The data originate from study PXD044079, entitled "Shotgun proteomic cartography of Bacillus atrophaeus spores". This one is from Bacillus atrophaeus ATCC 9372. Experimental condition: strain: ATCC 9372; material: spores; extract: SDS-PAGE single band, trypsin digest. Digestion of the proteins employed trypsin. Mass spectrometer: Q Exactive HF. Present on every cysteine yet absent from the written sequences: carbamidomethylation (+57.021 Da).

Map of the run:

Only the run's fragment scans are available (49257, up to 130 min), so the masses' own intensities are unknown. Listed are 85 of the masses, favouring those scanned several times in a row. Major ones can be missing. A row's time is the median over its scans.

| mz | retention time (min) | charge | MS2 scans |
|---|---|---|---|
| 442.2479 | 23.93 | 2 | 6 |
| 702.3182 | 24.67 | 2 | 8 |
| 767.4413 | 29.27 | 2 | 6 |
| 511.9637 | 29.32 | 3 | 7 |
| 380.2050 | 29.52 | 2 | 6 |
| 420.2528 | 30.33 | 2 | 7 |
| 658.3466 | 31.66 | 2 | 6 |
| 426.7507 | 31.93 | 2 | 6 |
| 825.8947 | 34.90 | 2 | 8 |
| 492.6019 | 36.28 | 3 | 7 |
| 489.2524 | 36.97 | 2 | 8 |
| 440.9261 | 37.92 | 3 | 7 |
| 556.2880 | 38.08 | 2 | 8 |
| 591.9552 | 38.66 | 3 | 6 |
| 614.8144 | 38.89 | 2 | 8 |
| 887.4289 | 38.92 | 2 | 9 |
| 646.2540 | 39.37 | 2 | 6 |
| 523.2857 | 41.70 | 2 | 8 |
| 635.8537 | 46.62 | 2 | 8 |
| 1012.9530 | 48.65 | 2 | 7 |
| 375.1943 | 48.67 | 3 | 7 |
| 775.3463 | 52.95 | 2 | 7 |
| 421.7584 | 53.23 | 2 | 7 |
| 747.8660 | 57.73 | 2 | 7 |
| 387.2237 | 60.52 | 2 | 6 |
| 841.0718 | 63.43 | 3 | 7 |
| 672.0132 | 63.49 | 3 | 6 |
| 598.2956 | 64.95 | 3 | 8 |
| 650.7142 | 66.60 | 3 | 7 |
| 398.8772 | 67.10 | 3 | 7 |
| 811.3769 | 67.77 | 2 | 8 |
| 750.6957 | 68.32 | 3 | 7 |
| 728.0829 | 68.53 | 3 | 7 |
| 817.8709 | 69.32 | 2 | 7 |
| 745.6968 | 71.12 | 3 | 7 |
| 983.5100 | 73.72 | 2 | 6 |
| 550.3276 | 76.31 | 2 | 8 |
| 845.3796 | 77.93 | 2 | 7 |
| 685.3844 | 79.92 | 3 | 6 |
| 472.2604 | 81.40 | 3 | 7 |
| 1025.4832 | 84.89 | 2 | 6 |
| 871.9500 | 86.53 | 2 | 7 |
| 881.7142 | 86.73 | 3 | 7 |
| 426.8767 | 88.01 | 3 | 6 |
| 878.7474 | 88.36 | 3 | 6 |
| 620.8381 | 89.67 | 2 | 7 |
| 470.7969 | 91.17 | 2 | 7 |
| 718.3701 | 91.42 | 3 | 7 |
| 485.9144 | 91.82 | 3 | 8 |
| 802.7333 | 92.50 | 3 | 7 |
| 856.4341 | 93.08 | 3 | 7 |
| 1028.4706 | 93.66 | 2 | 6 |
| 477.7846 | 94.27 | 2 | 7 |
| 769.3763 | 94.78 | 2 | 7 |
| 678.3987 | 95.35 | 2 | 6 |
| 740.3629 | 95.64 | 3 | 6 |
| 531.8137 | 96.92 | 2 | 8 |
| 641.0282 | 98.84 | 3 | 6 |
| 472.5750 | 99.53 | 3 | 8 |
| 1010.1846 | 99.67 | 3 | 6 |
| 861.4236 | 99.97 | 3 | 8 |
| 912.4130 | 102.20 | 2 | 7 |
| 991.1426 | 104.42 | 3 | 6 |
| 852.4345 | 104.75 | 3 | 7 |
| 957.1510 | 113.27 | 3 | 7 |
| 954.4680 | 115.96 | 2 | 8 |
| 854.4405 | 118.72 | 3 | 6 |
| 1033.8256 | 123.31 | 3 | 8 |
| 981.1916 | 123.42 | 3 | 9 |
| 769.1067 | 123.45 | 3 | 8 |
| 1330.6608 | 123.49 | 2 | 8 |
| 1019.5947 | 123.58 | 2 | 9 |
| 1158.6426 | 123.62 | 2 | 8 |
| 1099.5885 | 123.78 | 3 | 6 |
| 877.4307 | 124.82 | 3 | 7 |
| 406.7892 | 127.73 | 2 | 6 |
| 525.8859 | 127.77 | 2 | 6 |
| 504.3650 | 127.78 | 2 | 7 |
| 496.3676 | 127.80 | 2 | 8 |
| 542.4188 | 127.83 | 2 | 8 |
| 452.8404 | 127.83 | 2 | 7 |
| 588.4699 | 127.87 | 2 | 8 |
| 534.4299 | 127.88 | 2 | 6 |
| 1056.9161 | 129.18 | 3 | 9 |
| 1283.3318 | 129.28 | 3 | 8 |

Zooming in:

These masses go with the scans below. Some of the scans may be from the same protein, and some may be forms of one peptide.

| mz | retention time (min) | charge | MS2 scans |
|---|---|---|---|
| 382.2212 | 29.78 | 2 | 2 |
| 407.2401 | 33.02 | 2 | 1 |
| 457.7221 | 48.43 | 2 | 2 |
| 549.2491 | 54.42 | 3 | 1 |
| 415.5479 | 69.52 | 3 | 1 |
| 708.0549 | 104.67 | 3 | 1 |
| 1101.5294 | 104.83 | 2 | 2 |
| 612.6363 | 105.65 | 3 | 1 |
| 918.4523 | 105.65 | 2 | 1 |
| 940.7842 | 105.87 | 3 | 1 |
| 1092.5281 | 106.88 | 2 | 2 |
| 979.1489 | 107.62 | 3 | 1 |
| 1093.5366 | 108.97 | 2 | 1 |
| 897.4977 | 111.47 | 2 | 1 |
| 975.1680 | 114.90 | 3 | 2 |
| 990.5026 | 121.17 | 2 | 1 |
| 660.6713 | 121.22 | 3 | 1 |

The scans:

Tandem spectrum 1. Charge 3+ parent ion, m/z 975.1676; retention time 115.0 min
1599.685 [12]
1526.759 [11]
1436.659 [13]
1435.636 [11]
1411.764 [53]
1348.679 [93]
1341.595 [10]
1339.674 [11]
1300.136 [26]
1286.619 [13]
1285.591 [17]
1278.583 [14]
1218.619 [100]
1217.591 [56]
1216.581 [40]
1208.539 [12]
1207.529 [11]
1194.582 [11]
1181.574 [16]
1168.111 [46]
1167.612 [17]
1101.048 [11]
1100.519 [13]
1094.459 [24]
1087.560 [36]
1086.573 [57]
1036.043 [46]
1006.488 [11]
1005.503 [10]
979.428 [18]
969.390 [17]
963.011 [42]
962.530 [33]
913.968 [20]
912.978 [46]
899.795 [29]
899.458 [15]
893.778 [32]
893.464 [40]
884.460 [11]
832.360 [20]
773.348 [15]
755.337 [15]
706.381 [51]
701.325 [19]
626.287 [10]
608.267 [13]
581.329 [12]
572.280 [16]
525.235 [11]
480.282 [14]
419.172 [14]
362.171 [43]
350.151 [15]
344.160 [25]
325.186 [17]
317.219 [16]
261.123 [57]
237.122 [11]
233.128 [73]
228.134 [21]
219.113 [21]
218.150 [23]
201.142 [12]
Likeliest peptide: NLPYTYTFVGQLDPFRSETLTYVAK (confidence 99%)
Protein: Carboxylesterase (BATR1942_06670, A0ABN3ZDQ0)
Fragment matches: 218.150 is y2, 317.219 is y3, 480.282 is y4, 581.329 is y5, 1411.764 is y12, 706.381 is y12^2, 1526.759 is y13, 884.460 is y15^2, 912.978 is y16^2, 1036.043 is y18^2, 1086.573 is y19^2, 1168.111 is y20^2, 1218.619 is y21^2, 1300.136 is y22^2, 1348.679 is y23^2, 899.458 is y23^3, 228.134 is b2, 325.186 is b3, 1339.674 is y23-18^2, 572.280 is b5-17, 233.128 is int. PY-28, 261.123 is int. PY, 344.160 is int. PYT-18, 362.171 is int. PYT, 525.235 is int. PYTY, 773.348 is int. PYTYTF, 899.795 is y23^3+i

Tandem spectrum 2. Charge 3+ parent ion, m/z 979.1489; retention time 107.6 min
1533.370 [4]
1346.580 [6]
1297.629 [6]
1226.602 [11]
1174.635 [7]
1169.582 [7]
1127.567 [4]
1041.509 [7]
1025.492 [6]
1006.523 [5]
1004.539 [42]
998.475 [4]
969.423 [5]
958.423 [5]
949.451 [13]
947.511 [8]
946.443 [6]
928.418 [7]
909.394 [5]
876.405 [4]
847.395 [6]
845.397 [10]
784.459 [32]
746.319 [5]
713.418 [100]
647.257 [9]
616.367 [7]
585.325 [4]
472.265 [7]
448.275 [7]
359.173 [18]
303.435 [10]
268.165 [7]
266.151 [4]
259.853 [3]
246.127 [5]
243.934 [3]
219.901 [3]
Likeliest peptide: VVCIGCGVTIQTEDNNGLGYAPPASLTK isolated at M+1 (confidence 65%) / VVCIGCGVTIQTEDNN(deam)GLGYAPPASLTK (confidence 20%)
Protein: GTP-binding protein YqeH (BATR1942_11155, A0ABM5LZ54)
Fragment matches (top candidate): 448.275 is y4, 616.367 is y6, 713.418 is y7, 784.459 is y8, 947.511 is y9, 1004.539 is y10, 1174.635 is y12, 359.173 is b3, 472.265 is b4, 746.319 is b7, 845.397 is b8, 946.443 is b9, 1041.509 is b10-18, 1169.582 is b11-18, 266.151 is int. APP

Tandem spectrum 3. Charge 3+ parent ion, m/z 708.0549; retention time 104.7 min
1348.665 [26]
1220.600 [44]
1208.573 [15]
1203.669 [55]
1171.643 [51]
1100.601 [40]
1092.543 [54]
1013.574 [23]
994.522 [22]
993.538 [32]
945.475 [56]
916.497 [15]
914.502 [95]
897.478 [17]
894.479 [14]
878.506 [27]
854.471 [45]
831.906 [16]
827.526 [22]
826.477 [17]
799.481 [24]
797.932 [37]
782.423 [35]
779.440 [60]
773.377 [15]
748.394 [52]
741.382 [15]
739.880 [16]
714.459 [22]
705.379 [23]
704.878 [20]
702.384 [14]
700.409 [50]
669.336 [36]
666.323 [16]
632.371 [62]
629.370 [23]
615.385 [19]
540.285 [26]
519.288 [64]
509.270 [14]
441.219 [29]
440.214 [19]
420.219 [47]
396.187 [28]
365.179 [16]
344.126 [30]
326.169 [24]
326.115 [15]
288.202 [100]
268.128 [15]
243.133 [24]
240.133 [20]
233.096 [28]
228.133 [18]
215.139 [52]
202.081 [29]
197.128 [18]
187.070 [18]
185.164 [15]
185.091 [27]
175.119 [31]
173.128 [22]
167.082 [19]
Likeliest peptide: EAKEYGLKPLDVFLVSASR (confidence 99%)
Protein: GTP-binding protein YqeH (BATR1942_11155, A0ABM5LZ54)
Fragment matches: 175.119 is y1, 420.219 is y4, 519.288 is y5, 632.371 is y6, 779.440 is y7, 878.506 is y8, 993.538 is y9, 1203.669 is y11, 440.214 is b4-18, 773.377 is b7-18, 702.384 is precursor-17^3, 326.169 is int. PLD
Probable co-eluting peptide: EMTVSNIQQFYLEVHER [z=3] - 441.219 is y3, 540.285 is y4, 945.475 is y7, 1092.543 is y8, 1220.600 is y9, 1348.665 is y10

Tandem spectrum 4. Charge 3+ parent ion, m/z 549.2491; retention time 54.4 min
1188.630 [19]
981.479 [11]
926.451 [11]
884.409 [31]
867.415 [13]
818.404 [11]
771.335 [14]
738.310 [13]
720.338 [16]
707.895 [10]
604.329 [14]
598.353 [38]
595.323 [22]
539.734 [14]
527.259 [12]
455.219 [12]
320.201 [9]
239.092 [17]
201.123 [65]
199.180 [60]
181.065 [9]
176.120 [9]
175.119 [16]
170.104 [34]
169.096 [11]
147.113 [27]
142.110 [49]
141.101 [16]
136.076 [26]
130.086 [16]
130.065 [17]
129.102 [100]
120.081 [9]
Likeliest peptide: unknown

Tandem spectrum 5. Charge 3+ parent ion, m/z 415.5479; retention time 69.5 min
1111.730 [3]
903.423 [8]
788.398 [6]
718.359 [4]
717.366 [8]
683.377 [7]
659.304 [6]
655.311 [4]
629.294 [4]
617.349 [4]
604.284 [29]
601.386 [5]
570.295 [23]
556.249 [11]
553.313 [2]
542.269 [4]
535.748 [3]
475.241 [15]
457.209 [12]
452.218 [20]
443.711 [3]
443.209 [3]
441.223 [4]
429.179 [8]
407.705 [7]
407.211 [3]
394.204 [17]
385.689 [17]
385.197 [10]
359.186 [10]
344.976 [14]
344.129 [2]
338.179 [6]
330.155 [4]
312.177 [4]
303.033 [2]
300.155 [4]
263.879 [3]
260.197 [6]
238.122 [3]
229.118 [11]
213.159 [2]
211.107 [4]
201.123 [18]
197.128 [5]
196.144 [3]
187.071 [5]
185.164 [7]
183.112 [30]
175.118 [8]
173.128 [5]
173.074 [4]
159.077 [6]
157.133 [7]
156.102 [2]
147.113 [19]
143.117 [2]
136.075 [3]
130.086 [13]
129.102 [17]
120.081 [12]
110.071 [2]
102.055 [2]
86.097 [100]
Likeliest peptide: EVIDAIEHYR (confidence 99%)
Protein: GTP-binding protein YqeH (BATR1942_11155, A0ABM5LZ54)
Fragment matches: 175.118 is y1, 338.179 is y2, 475.241 is y3, 238.122 is y3^2, 604.284 is y4, 717.366 is y5, 359.186 is y5^2, 788.398 is y6, 903.423 is y7, 452.218 is y7^2, 229.118 is b2, 443.209 is y7-18^2, 443.711 is y7-17^2, 211.107 is b2-18, 102.055 is a1, 201.123 is a2, 159.077 is int. DA-28, 185.164 is int. VI-28, 187.071 is int. DA, 213.159 is int. VI, 300.155 is int. IDA, 86.097 is imm(L/I), 110.071 is imm(H), 136.075 is imm(Y)

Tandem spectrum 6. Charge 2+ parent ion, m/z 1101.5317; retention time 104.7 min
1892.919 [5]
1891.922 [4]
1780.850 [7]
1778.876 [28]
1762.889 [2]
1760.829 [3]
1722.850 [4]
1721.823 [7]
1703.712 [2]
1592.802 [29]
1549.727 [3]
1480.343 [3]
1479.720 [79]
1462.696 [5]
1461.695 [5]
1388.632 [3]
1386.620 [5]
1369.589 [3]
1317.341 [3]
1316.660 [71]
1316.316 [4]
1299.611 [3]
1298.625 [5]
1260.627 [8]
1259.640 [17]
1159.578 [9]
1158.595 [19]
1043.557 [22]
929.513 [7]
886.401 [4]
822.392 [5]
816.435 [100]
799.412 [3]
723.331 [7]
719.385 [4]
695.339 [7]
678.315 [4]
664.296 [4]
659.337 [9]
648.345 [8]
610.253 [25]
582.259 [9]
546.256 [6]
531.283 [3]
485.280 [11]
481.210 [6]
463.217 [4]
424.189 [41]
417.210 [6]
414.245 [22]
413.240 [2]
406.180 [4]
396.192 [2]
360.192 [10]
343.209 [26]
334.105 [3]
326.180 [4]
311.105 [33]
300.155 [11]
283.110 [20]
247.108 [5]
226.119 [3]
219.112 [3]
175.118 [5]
Likeliest peptide: M(ox)YLGEIYGTDNIPAYAAPAR (confidence 99%)
Protein: Carboxylesterase (BATR1942_06670, A0ABN3ZDQ0)
Fragment matches: 175.118 is y1, 343.209 is y3, 414.245 is y4, 485.280 is y5, 648.345 is y6, 719.385 is y7, 816.435 is y8, 929.513 is y9, 1043.557 is y10, 1158.595 is y11, 1259.640 is y12, 1316.660 is y13, 1479.720 is y14, 1592.802 is y15, 1721.823 is y16, 1778.876 is y17, 1891.922 is y18, 311.105 is b2, 424.189 is b3, 481.210 is b4, 610.253 is b5, 723.331 is b6, 886.401 is b7, 1386.620 is b12, 326.180 is y3-17, 799.412 is y8-17, 1298.625 is y13-18, 1299.611 is y13-17, 1461.695 is y14-18, 1462.696 is y14-17, 1760.829 is y17-18, 247.108 is b2-64, 360.192 is b3-64, 406.180 is b3-18, 417.210 is b4-64, 546.256 is b5-64, 659.337 is b6-64, 1369.589 is b12-17, 283.110 is a2, 396.192 is a3, 582.259 is a5, 695.339 is a6, 300.155 is int. LGE, 413.240 is int. LGEI, 463.217 is int. YLGE, 1892.919 is y18+i

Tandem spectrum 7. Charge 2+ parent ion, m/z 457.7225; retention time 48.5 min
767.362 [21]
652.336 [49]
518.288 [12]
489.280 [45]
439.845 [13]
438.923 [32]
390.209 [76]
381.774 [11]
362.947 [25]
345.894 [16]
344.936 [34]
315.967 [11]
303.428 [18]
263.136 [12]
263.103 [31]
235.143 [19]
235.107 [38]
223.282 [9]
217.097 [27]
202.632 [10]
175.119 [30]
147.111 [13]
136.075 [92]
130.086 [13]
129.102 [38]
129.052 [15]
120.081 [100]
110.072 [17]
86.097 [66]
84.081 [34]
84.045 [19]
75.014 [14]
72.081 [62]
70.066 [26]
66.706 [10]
Likeliest peptide: FDYVSGAR (confidence 99%)
Protein: GTP-binding protein YqeH (BATR1942_11155, A0ABM5LZ54)
Fragment matches: 175.119 is y1, 390.209 is y4, 489.280 is y5, 652.336 is y6, 767.362 is y7, 263.103 is b2, 235.107 is a2, 72.081 is imm(V), 120.081 is imm(F), 136.075 is imm(Y)

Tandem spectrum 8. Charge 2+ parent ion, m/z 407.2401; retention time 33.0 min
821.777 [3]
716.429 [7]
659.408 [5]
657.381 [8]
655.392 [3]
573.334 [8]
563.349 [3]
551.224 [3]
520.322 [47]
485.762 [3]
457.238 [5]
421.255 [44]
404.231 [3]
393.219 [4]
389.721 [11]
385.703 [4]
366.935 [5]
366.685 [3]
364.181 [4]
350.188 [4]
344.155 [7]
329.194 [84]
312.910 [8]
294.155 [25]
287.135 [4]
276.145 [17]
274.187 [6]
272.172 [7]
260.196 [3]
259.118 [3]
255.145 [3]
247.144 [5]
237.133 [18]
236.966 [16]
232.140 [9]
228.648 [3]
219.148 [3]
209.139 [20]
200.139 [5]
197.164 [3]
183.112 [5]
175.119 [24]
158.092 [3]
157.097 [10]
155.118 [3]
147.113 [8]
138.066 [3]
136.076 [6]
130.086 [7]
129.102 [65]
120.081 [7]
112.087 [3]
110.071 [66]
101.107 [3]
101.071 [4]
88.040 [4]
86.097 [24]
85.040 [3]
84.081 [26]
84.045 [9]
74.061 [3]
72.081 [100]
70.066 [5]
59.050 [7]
Likeliest peptide: GVHVFVR (confidence 99%)
Protein: GTP-binding protein YqeH (BATR1942_11155, A0ABM5LZ54)
Fragment matches: 175.119 is y1, 274.187 is y2, 421.255 is y3, 520.322 is y4, 657.381 is y5, 329.194 is y5^2, 157.097 is b2, 294.155 is b3, 393.219 is b4, 158.092 is y1-17, 404.231 is y3-17, 276.145 is b3-18, 129.102 is a2, 209.139 is int. VH-28, 219.148 is int. VF-28, 237.133 is int. VH, 247.144 is int. VF, 72.081 is imm(V), 110.071 is imm(H), 112.087 is imm(R-17), 120.081 is imm(F)

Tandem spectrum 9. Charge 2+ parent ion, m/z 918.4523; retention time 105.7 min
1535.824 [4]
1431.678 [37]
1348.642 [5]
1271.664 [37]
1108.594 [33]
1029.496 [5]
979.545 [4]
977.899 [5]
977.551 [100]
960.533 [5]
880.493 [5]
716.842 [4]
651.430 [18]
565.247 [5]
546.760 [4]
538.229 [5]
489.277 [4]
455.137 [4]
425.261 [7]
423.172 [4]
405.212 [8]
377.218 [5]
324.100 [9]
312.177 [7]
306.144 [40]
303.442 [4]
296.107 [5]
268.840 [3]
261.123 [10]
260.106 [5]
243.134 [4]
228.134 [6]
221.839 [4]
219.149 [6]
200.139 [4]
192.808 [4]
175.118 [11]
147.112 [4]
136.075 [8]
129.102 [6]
Likeliest peptide: SAFVCYMPNDLLIHR (confidence 99%)
Protein: GTP-binding protein YqeH (BATR1942_11155, A0ABM5LZ54)
Fragment matches: 175.118 is y1, 312.177 is y2, 425.261 is y3, 651.430 is y5, 880.493 is y7, 977.551 is y8, 489.277 is y8^2, 1108.594 is y9, 1271.664 is y10, 1431.678 is y11, 306.144 is b3, 405.212 is b4, 565.247 is b5, 960.533 is y8-17, 377.218 is a4, 260.106 is int. VC, 296.107 is int. CY-28, 324.100 is int. CY, 423.172 is int. VCY, 455.137 is int. CYM, 136.075 is imm(Y)

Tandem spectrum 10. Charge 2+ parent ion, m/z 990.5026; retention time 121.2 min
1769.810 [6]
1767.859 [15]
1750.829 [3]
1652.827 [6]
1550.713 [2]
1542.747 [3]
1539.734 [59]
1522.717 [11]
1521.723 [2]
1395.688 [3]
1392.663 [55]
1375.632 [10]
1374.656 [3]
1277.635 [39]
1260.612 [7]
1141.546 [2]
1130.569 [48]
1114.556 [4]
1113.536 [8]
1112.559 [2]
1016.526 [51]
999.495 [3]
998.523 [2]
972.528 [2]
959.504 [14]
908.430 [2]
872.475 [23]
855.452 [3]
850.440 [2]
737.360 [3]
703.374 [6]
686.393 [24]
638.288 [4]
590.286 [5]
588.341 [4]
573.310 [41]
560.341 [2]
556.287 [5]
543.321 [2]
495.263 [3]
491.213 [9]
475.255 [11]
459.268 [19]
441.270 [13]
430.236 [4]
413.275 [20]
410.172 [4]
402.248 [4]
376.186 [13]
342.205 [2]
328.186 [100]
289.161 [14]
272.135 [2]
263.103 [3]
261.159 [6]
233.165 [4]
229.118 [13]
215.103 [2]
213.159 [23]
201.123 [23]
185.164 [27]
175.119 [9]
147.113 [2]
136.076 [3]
Likeliest peptide: IVDIFDFNGSWINGLNR (confidence 99%)
Protein: GTP-binding protein YqeH (BATR1942_11155, A0ABM5LZ54)
Fragment matches: 175.119 is y1, 289.161 is y2, 402.248 is y3, 459.268 is y4, 573.310 is y5, 686.393 is y6, 872.475 is y7, 959.504 is y8, 1016.526 is y9, 1130.569 is y10, 1277.635 is y11, 1392.663 is y12, 1539.734 is y13, 1652.827 is y14, 1767.859 is y15, 213.159 is b2, 328.186 is b3, 441.270 is b4, 588.341 is b5, 850.440 is b7, 1521.723 is b13, 272.135 is y2-17, 556.287 is y5-17, 855.452 is y7-17, 998.523 is y9-18, 999.495 is y9-17, 1112.559 is y10-18, 1113.536 is y10-17, 1260.612 is y11-17, 1374.656 is y12-18, 1375.632 is y12-17, 1522.717 is y13-17, 1750.829 is y15-17, 185.164 is a2, 413.275 is a4, 560.341 is a5, 201.123 is int. DI-28, 215.103 is int. VD, 229.118 is int. DI, 233.165 is int. IF-28, 261.159 is int. IF, 263.103 is int. FD, 376.186 is int. DIF, 410.172 is int. FDF, 475.255 is int. VDIF, 491.213 is int. DIFD

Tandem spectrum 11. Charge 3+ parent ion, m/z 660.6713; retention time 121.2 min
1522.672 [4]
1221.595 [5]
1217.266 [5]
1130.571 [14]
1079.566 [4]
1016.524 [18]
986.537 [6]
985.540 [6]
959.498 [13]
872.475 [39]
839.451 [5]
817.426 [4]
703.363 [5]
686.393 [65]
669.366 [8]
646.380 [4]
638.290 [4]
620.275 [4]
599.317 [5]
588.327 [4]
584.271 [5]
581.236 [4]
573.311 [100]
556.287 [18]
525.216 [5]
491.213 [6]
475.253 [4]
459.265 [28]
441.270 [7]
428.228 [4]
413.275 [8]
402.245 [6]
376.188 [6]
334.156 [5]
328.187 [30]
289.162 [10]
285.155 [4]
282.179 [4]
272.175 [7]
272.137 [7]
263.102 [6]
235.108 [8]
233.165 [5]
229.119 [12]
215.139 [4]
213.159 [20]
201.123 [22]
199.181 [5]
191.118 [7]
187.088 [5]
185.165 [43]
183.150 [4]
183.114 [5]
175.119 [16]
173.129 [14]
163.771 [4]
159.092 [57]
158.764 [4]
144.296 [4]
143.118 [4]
Same neutral mass as scan 10, in a different charge state and at about the same time. The peaks in common include scan 10's y3, y4, y5, y6, y7, y8, y9 and y10.
Likeliest peptide: IVDIFDFNGSWINGLNR (confidence 99%)
Protein: GTP-binding protein YqeH (BATR1942_11155, A0ABM5LZ54)
Fragment matches: 175.119 is y1, 289.162 is y2, 402.245 is y3, 459.265 is y4, 573.311 is y5, 686.393 is y6, 872.475 is y7, 959.498 is y8, 1016.524 is y9, 1130.571 is y10, 213.159 is b2, 328.187 is b3, 441.270 is b4, 703.363 is b6, 272.137 is y2-17, 556.287 is y5-17, 669.366 is y6-17, 428.228 is y7-17^2, 185.165 is a2, 413.275 is a4, 201.123 is int. DI-28, 229.119 is int. DI, 235.108 is int. FD-28, 263.102 is int. FD, 285.155 is int. ING, 376.188 is int. DIF, 475.253 is int. VDIF, 491.213 is int. DIFD, 159.092 is imm(W)

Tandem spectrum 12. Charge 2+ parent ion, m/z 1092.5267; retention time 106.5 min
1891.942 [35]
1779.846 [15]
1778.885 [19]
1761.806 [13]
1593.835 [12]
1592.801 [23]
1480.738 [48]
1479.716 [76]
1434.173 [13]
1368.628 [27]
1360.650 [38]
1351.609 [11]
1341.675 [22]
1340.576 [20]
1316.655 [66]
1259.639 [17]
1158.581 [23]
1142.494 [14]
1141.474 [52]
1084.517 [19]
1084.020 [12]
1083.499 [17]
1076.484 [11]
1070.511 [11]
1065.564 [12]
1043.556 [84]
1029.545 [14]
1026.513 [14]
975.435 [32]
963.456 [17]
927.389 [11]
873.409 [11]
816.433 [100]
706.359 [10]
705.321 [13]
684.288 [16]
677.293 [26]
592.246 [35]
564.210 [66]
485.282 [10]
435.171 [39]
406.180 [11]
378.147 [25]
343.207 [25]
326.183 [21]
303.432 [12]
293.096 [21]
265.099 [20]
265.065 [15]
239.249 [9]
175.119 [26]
Likeliest peptide: none found

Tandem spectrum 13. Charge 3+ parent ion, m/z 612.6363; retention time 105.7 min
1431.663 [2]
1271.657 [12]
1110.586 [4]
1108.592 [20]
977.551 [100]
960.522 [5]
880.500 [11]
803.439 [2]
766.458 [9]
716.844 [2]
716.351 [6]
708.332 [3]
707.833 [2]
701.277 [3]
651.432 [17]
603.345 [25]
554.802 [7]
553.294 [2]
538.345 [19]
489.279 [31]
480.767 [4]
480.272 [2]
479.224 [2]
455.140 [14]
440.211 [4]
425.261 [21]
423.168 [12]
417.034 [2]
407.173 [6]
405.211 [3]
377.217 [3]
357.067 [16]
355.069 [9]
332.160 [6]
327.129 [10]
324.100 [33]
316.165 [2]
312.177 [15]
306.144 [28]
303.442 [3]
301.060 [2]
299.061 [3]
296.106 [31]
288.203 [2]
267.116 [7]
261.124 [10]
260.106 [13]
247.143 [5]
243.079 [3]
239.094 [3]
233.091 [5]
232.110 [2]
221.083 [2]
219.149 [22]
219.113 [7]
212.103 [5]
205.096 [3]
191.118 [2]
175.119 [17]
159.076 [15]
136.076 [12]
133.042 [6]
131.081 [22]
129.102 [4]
Same neutral mass as scan 9, in a different charge state and at about the same time. Recurring here: scan 9's y2, y3, y5, y7, y8, y8^2, y9 and y10.
Likeliest peptide: SAFVCYMPNDLLIHR (confidence 99%)
Protein: GTP-binding protein YqeH (BATR1942_11155, A0ABM5LZ54)
Fragment matches: 175.119 is y1, 312.177 is y2, 425.261 is y3, 538.345 is y4, 651.432 is y5, 766.458 is y6, 880.500 is y7, 977.551 is y8, 489.279 is y8^2, 1108.592 is y9, 554.802 is y9^2, 1271.657 is y10, 716.351 is y11^2, 159.076 is b2, 306.144 is b3, 405.211 is b4, 960.522 is y8-17, 480.272 is y8-18^2, 480.767 is y8-17^2, 707.833 is y11-17^2, 131.081 is a2, 377.217 is a4, 191.118 is int. AF-28, 212.103 is int. PN, 219.113 is int. AF, 219.149 is int. FV-28, 232.110 is int. VC-28, 247.143 is int. FV, 260.106 is int. VC, 296.106 is int. CY-28, 324.100 is int. CY, 327.129 is int. PND, 407.173 is int. FVC, 423.168 is int. VCY, 440.211 is int. PNDL, 455.140 is int. CYM, 553.294 is int. PNDLL, 133.042 is imm(C(cam)), 136.076 is imm(Y), 708.332 is y11-17^2+i

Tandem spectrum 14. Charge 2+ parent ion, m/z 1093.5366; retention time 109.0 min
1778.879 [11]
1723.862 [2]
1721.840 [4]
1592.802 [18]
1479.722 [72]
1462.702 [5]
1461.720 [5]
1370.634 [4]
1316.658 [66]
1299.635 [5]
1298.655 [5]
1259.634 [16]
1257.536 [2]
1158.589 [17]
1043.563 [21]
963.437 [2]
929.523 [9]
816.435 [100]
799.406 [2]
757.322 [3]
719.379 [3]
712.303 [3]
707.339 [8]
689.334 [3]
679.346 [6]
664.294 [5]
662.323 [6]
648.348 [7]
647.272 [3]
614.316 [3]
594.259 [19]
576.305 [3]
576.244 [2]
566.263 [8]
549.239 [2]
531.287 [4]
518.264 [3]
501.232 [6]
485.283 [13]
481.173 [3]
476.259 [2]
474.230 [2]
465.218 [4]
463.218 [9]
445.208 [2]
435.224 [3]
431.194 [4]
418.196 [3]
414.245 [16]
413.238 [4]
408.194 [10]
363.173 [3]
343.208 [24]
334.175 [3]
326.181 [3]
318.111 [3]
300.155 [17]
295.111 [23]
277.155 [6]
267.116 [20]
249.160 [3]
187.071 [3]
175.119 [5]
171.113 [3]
Relative to scan 6, this peptide measures about 15.99 Da lighter. The peaks in common include scan 6's y10, y11, y12, y13, y14, y15, y16 and y17. Moved by the same mass: scan 6's b2 to 295.111, b3 to 408.194, b4 to 465.218, b5 to 594.259, b6 to 707.339.
Likeliest peptide: MYLGEIYGTDNIPAYAAPAR (confidence 99%)
Protein: Carboxylesterase (BATR1942_06670, A0ABN3ZDQ0)
Fragment matches: 175.119 is y1, 343.208 is y3, 414.245 is y4, 485.283 is y5, 648.348 is y6, 719.379 is y7, 816.435 is y8, 929.523 is y9, 1043.563 is y10, 1158.589 is y11, 1259.634 is y12, 1316.658 is y13, 1479.722 is y14, 1592.802 is y15, 1721.840 is y16, 1778.879 is y17, 295.111 is b2, 408.194 is b3, 465.218 is b4, 594.259 is b5, 707.339 is b6, 1257.536 is b11, 1370.634 is b12, 326.181 is y3-17, 799.406 is y8-17, 1298.655 is y13-18, 1299.635 is y13-17, 1461.720 is y14-18, 1462.702 is y14-17, 576.244 is b5-18, 689.334 is b6-18, 267.116 is a2, 566.263 is a5, 679.346 is a6, 171.113 is int. LG, 187.071 is int. GE, 249.160 is int. YL-28, 277.155 is int. YL, 300.155 is int. LGE, 334.175 is int. YLG, 413.238 is int. LGEI, 435.224 is int. IYGT, 463.218 is int. YLGE

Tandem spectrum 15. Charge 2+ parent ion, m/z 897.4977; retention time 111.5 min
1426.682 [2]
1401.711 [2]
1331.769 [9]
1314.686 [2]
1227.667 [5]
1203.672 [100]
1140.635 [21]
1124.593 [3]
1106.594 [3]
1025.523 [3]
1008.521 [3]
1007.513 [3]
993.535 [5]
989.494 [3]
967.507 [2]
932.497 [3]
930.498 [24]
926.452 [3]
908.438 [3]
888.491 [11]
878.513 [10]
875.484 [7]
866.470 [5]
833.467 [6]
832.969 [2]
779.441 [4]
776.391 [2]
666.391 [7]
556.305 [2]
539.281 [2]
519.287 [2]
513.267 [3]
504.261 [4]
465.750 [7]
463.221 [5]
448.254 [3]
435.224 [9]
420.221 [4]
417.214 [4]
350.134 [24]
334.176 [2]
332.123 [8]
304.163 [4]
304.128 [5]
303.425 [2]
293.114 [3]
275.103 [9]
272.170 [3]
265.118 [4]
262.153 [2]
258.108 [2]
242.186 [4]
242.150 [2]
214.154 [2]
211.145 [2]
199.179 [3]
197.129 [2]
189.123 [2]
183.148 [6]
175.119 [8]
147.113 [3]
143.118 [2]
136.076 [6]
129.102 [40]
Against scan 3, the neutral mass is about 328.16 Da lighter. Shared peaks include scan 3's y1, y4, y5, y7, y8, y9 and y11.
Likeliest peptide: EYGLKPLDVFLVSASR (confidence 99%)
Protein: GTP-binding protein YqeH (BATR1942_11155, A0ABM5LZ54)
Fragment matches: 175.119 is y1, 262.153 is y2, 420.221 is y4, 519.287 is y5, 779.441 is y7, 878.513 is y8, 993.535 is y9, 1203.672 is y11, 1331.769 is y12, 666.391 is y12^2, 832.969 is y15^2, 293.114 is b2, 350.134 is b3, 463.221 is b4, 275.103 is b2-18, 332.123 is b3-18, 265.118 is a2, 435.224 is a4, 888.491 is precursor-18^2, 183.148 is int. PL-28, 211.145 is int. PL, 242.186 is int. LK, 334.176 is int. YGL, 136.076 is imm(Y)

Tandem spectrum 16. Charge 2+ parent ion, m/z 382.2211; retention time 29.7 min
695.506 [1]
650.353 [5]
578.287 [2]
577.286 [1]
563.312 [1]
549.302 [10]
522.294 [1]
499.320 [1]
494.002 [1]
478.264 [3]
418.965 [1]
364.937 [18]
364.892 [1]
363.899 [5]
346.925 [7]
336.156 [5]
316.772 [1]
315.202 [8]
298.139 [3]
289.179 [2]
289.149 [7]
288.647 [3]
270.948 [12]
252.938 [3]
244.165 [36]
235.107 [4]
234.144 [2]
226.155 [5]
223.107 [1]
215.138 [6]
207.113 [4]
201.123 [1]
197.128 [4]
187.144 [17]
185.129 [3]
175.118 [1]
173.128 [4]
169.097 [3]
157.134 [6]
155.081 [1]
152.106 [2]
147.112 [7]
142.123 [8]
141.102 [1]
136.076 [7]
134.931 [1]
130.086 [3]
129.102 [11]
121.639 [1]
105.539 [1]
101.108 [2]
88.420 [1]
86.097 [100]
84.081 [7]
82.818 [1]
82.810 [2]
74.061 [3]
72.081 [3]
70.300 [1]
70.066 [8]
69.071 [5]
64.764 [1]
Likeliest peptide: ITAYAPK (confidence 99%)
Protein: GTP-binding protein YqeH (BATR1942_11155, A0ABM5LZ54)
Fragment matches: 147.112 is y1, 244.165 is y2, 315.202 is y3, 478.264 is y4, 549.302 is y5, 650.353 is y6, 215.138 is b2, 129.102 is y1-18, 130.086 is y1-17, 226.155 is y2-18, 197.128 is b2-18, 187.144 is a2, 141.102 is int. AP-28, 169.097 is int. AP, 207.113 is int. AY-28, 235.107 is int. AY, 336.156 is int. TAY, 70.066 is imm(P), 74.061 is imm(T), 84.081 is imm(K-17), 86.097 is imm(L/I), 101.108 is imm(K), 136.076 is imm(Y)

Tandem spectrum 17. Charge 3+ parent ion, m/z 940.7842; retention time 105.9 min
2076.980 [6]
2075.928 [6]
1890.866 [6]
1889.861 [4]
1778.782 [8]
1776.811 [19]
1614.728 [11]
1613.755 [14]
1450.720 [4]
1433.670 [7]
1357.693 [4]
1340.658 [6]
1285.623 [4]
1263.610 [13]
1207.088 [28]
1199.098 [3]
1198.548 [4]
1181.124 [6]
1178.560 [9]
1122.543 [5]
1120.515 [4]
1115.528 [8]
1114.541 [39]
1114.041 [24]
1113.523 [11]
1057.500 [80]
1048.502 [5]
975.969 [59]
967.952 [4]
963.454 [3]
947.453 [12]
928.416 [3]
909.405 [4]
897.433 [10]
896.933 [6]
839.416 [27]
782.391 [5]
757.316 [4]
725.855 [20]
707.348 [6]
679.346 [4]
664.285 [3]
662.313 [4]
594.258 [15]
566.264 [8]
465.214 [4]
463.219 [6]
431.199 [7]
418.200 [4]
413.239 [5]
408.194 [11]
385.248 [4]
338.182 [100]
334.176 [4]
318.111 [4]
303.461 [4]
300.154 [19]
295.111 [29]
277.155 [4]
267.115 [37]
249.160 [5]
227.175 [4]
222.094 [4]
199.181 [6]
Relative to scan 14, the neutral mass is about 634.27 Da heavier. Shared peaks include scan 14's b2, b3, b4, b5 and b6. Moved by the same mass: that scan's y4 to 1048.502 (y9 here), y8 to 1450.720 (y13 here).
Likeliest peptide: MYLGEIYGTDNIPAYAAPARAEDYR (confidence 99%)
Protein: Carboxylesterase (BATR1942_06670, A0ABN3ZDQ0)
Fragment matches: 338.182 is y2, 1048.502 is y9, 1450.720 is y13, 725.855 is y13^2, 782.391 is y14^2, 839.416 is y15^2, 896.933 is y16^2, 947.453 is y17^2, 975.969 is y18^2, 1057.500 is y19^2, 1114.041 is y20^2, 1178.560 is y21^2, 1207.088 is y22^2, 1263.610 is y23^2, 295.111 is b2, 408.194 is b3, 465.214 is b4, 594.258 is b5, 707.348 is b6, 1433.670 is y13-17, 1198.548 is y22-17^2, 909.405 is b8-18, 267.115 is a2, 566.264 is a5, 679.346 is a6, 249.160 is int. YL-28, 277.155 is int. YL, 300.154 is int. LGE, 334.176 is int. YLG, 413.239 is int. LGEI, 463.219 is int. YLGE, 897.433 is y16^2+i, 1114.541 is y20^2+i

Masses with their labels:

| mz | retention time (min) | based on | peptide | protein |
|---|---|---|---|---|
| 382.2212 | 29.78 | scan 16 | ITAYAPK | GTP-binding protein YqeH (A0ABM5LZ54) |
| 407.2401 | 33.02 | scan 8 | GVHVFVR | GTP-binding protein YqeH (A0ABM5LZ54) |
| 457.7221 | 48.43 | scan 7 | FDYVSGAR | GTP-binding protein YqeH (A0ABM5LZ54) |
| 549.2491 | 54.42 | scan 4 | unknown | - |
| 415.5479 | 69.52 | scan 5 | EVIDAIEHYR | GTP-binding protein YqeH (A0ABM5LZ54) |
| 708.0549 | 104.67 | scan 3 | EAKEYGLKPLDVFLVSASR | GTP-binding protein YqeH (A0ABM5LZ54) |
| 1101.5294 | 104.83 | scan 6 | M(ox)YLGEIYGTDNIPAYAAPAR | Carboxylesterase (A0ABN3ZDQ0) |
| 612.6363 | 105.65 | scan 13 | SAFVCYMPNDLLIHR | GTP-binding protein YqeH (A0ABM5LZ54) |
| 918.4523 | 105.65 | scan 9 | SAFVCYMPNDLLIHR | GTP-binding protein YqeH (A0ABM5LZ54) |
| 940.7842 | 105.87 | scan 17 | MYLGEIYGTDNIPAYAAPARAEDYR | Carboxylesterase (A0ABN3ZDQ0) |
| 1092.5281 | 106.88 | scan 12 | unknown | - |
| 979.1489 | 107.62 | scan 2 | VVCIGCGVTIQTEDNNGLGYAPPASLTK isolated at M+1 (uncertain) | GTP-binding protein YqeH (A0ABM5LZ54) |
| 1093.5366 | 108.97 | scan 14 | MYLGEIYGTDNIPAYAAPAR | Carboxylesterase (A0ABN3ZDQ0) |
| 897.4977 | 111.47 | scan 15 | EYGLKPLDVFLVSASR | GTP-binding protein YqeH (A0ABM5LZ54) |
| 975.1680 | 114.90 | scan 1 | NLPYTYTFVGQLDPFRSETLTYVAK | Carboxylesterase (A0ABN3ZDQ0) |
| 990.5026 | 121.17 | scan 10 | IVDIFDFNGSWINGLNR | GTP-binding protein YqeH (A0ABM5LZ54) |
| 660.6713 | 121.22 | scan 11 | IVDIFDFNGSWINGLNR | GTP-binding protein YqeH (A0ABM5LZ54) |

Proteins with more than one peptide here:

- Scans 1, 6, 14 and 17: 3 peptides of Carboxylesterase (BATR1942_06670, A0ABN3ZDQ0). These scans cover residues 216-265 of its 318 residues.
- Scans 2, 3, 5, 7, 8, 9, 10, 11, 13, 15 and 16: 9 peptides of GTP-binding protein YqeH (BATR1942_11155, A0ABM5LZ54). These scans cover residues 4-31, 75-91, 124-142, 148-157, 264-286 and 349-362 of its 366 residues.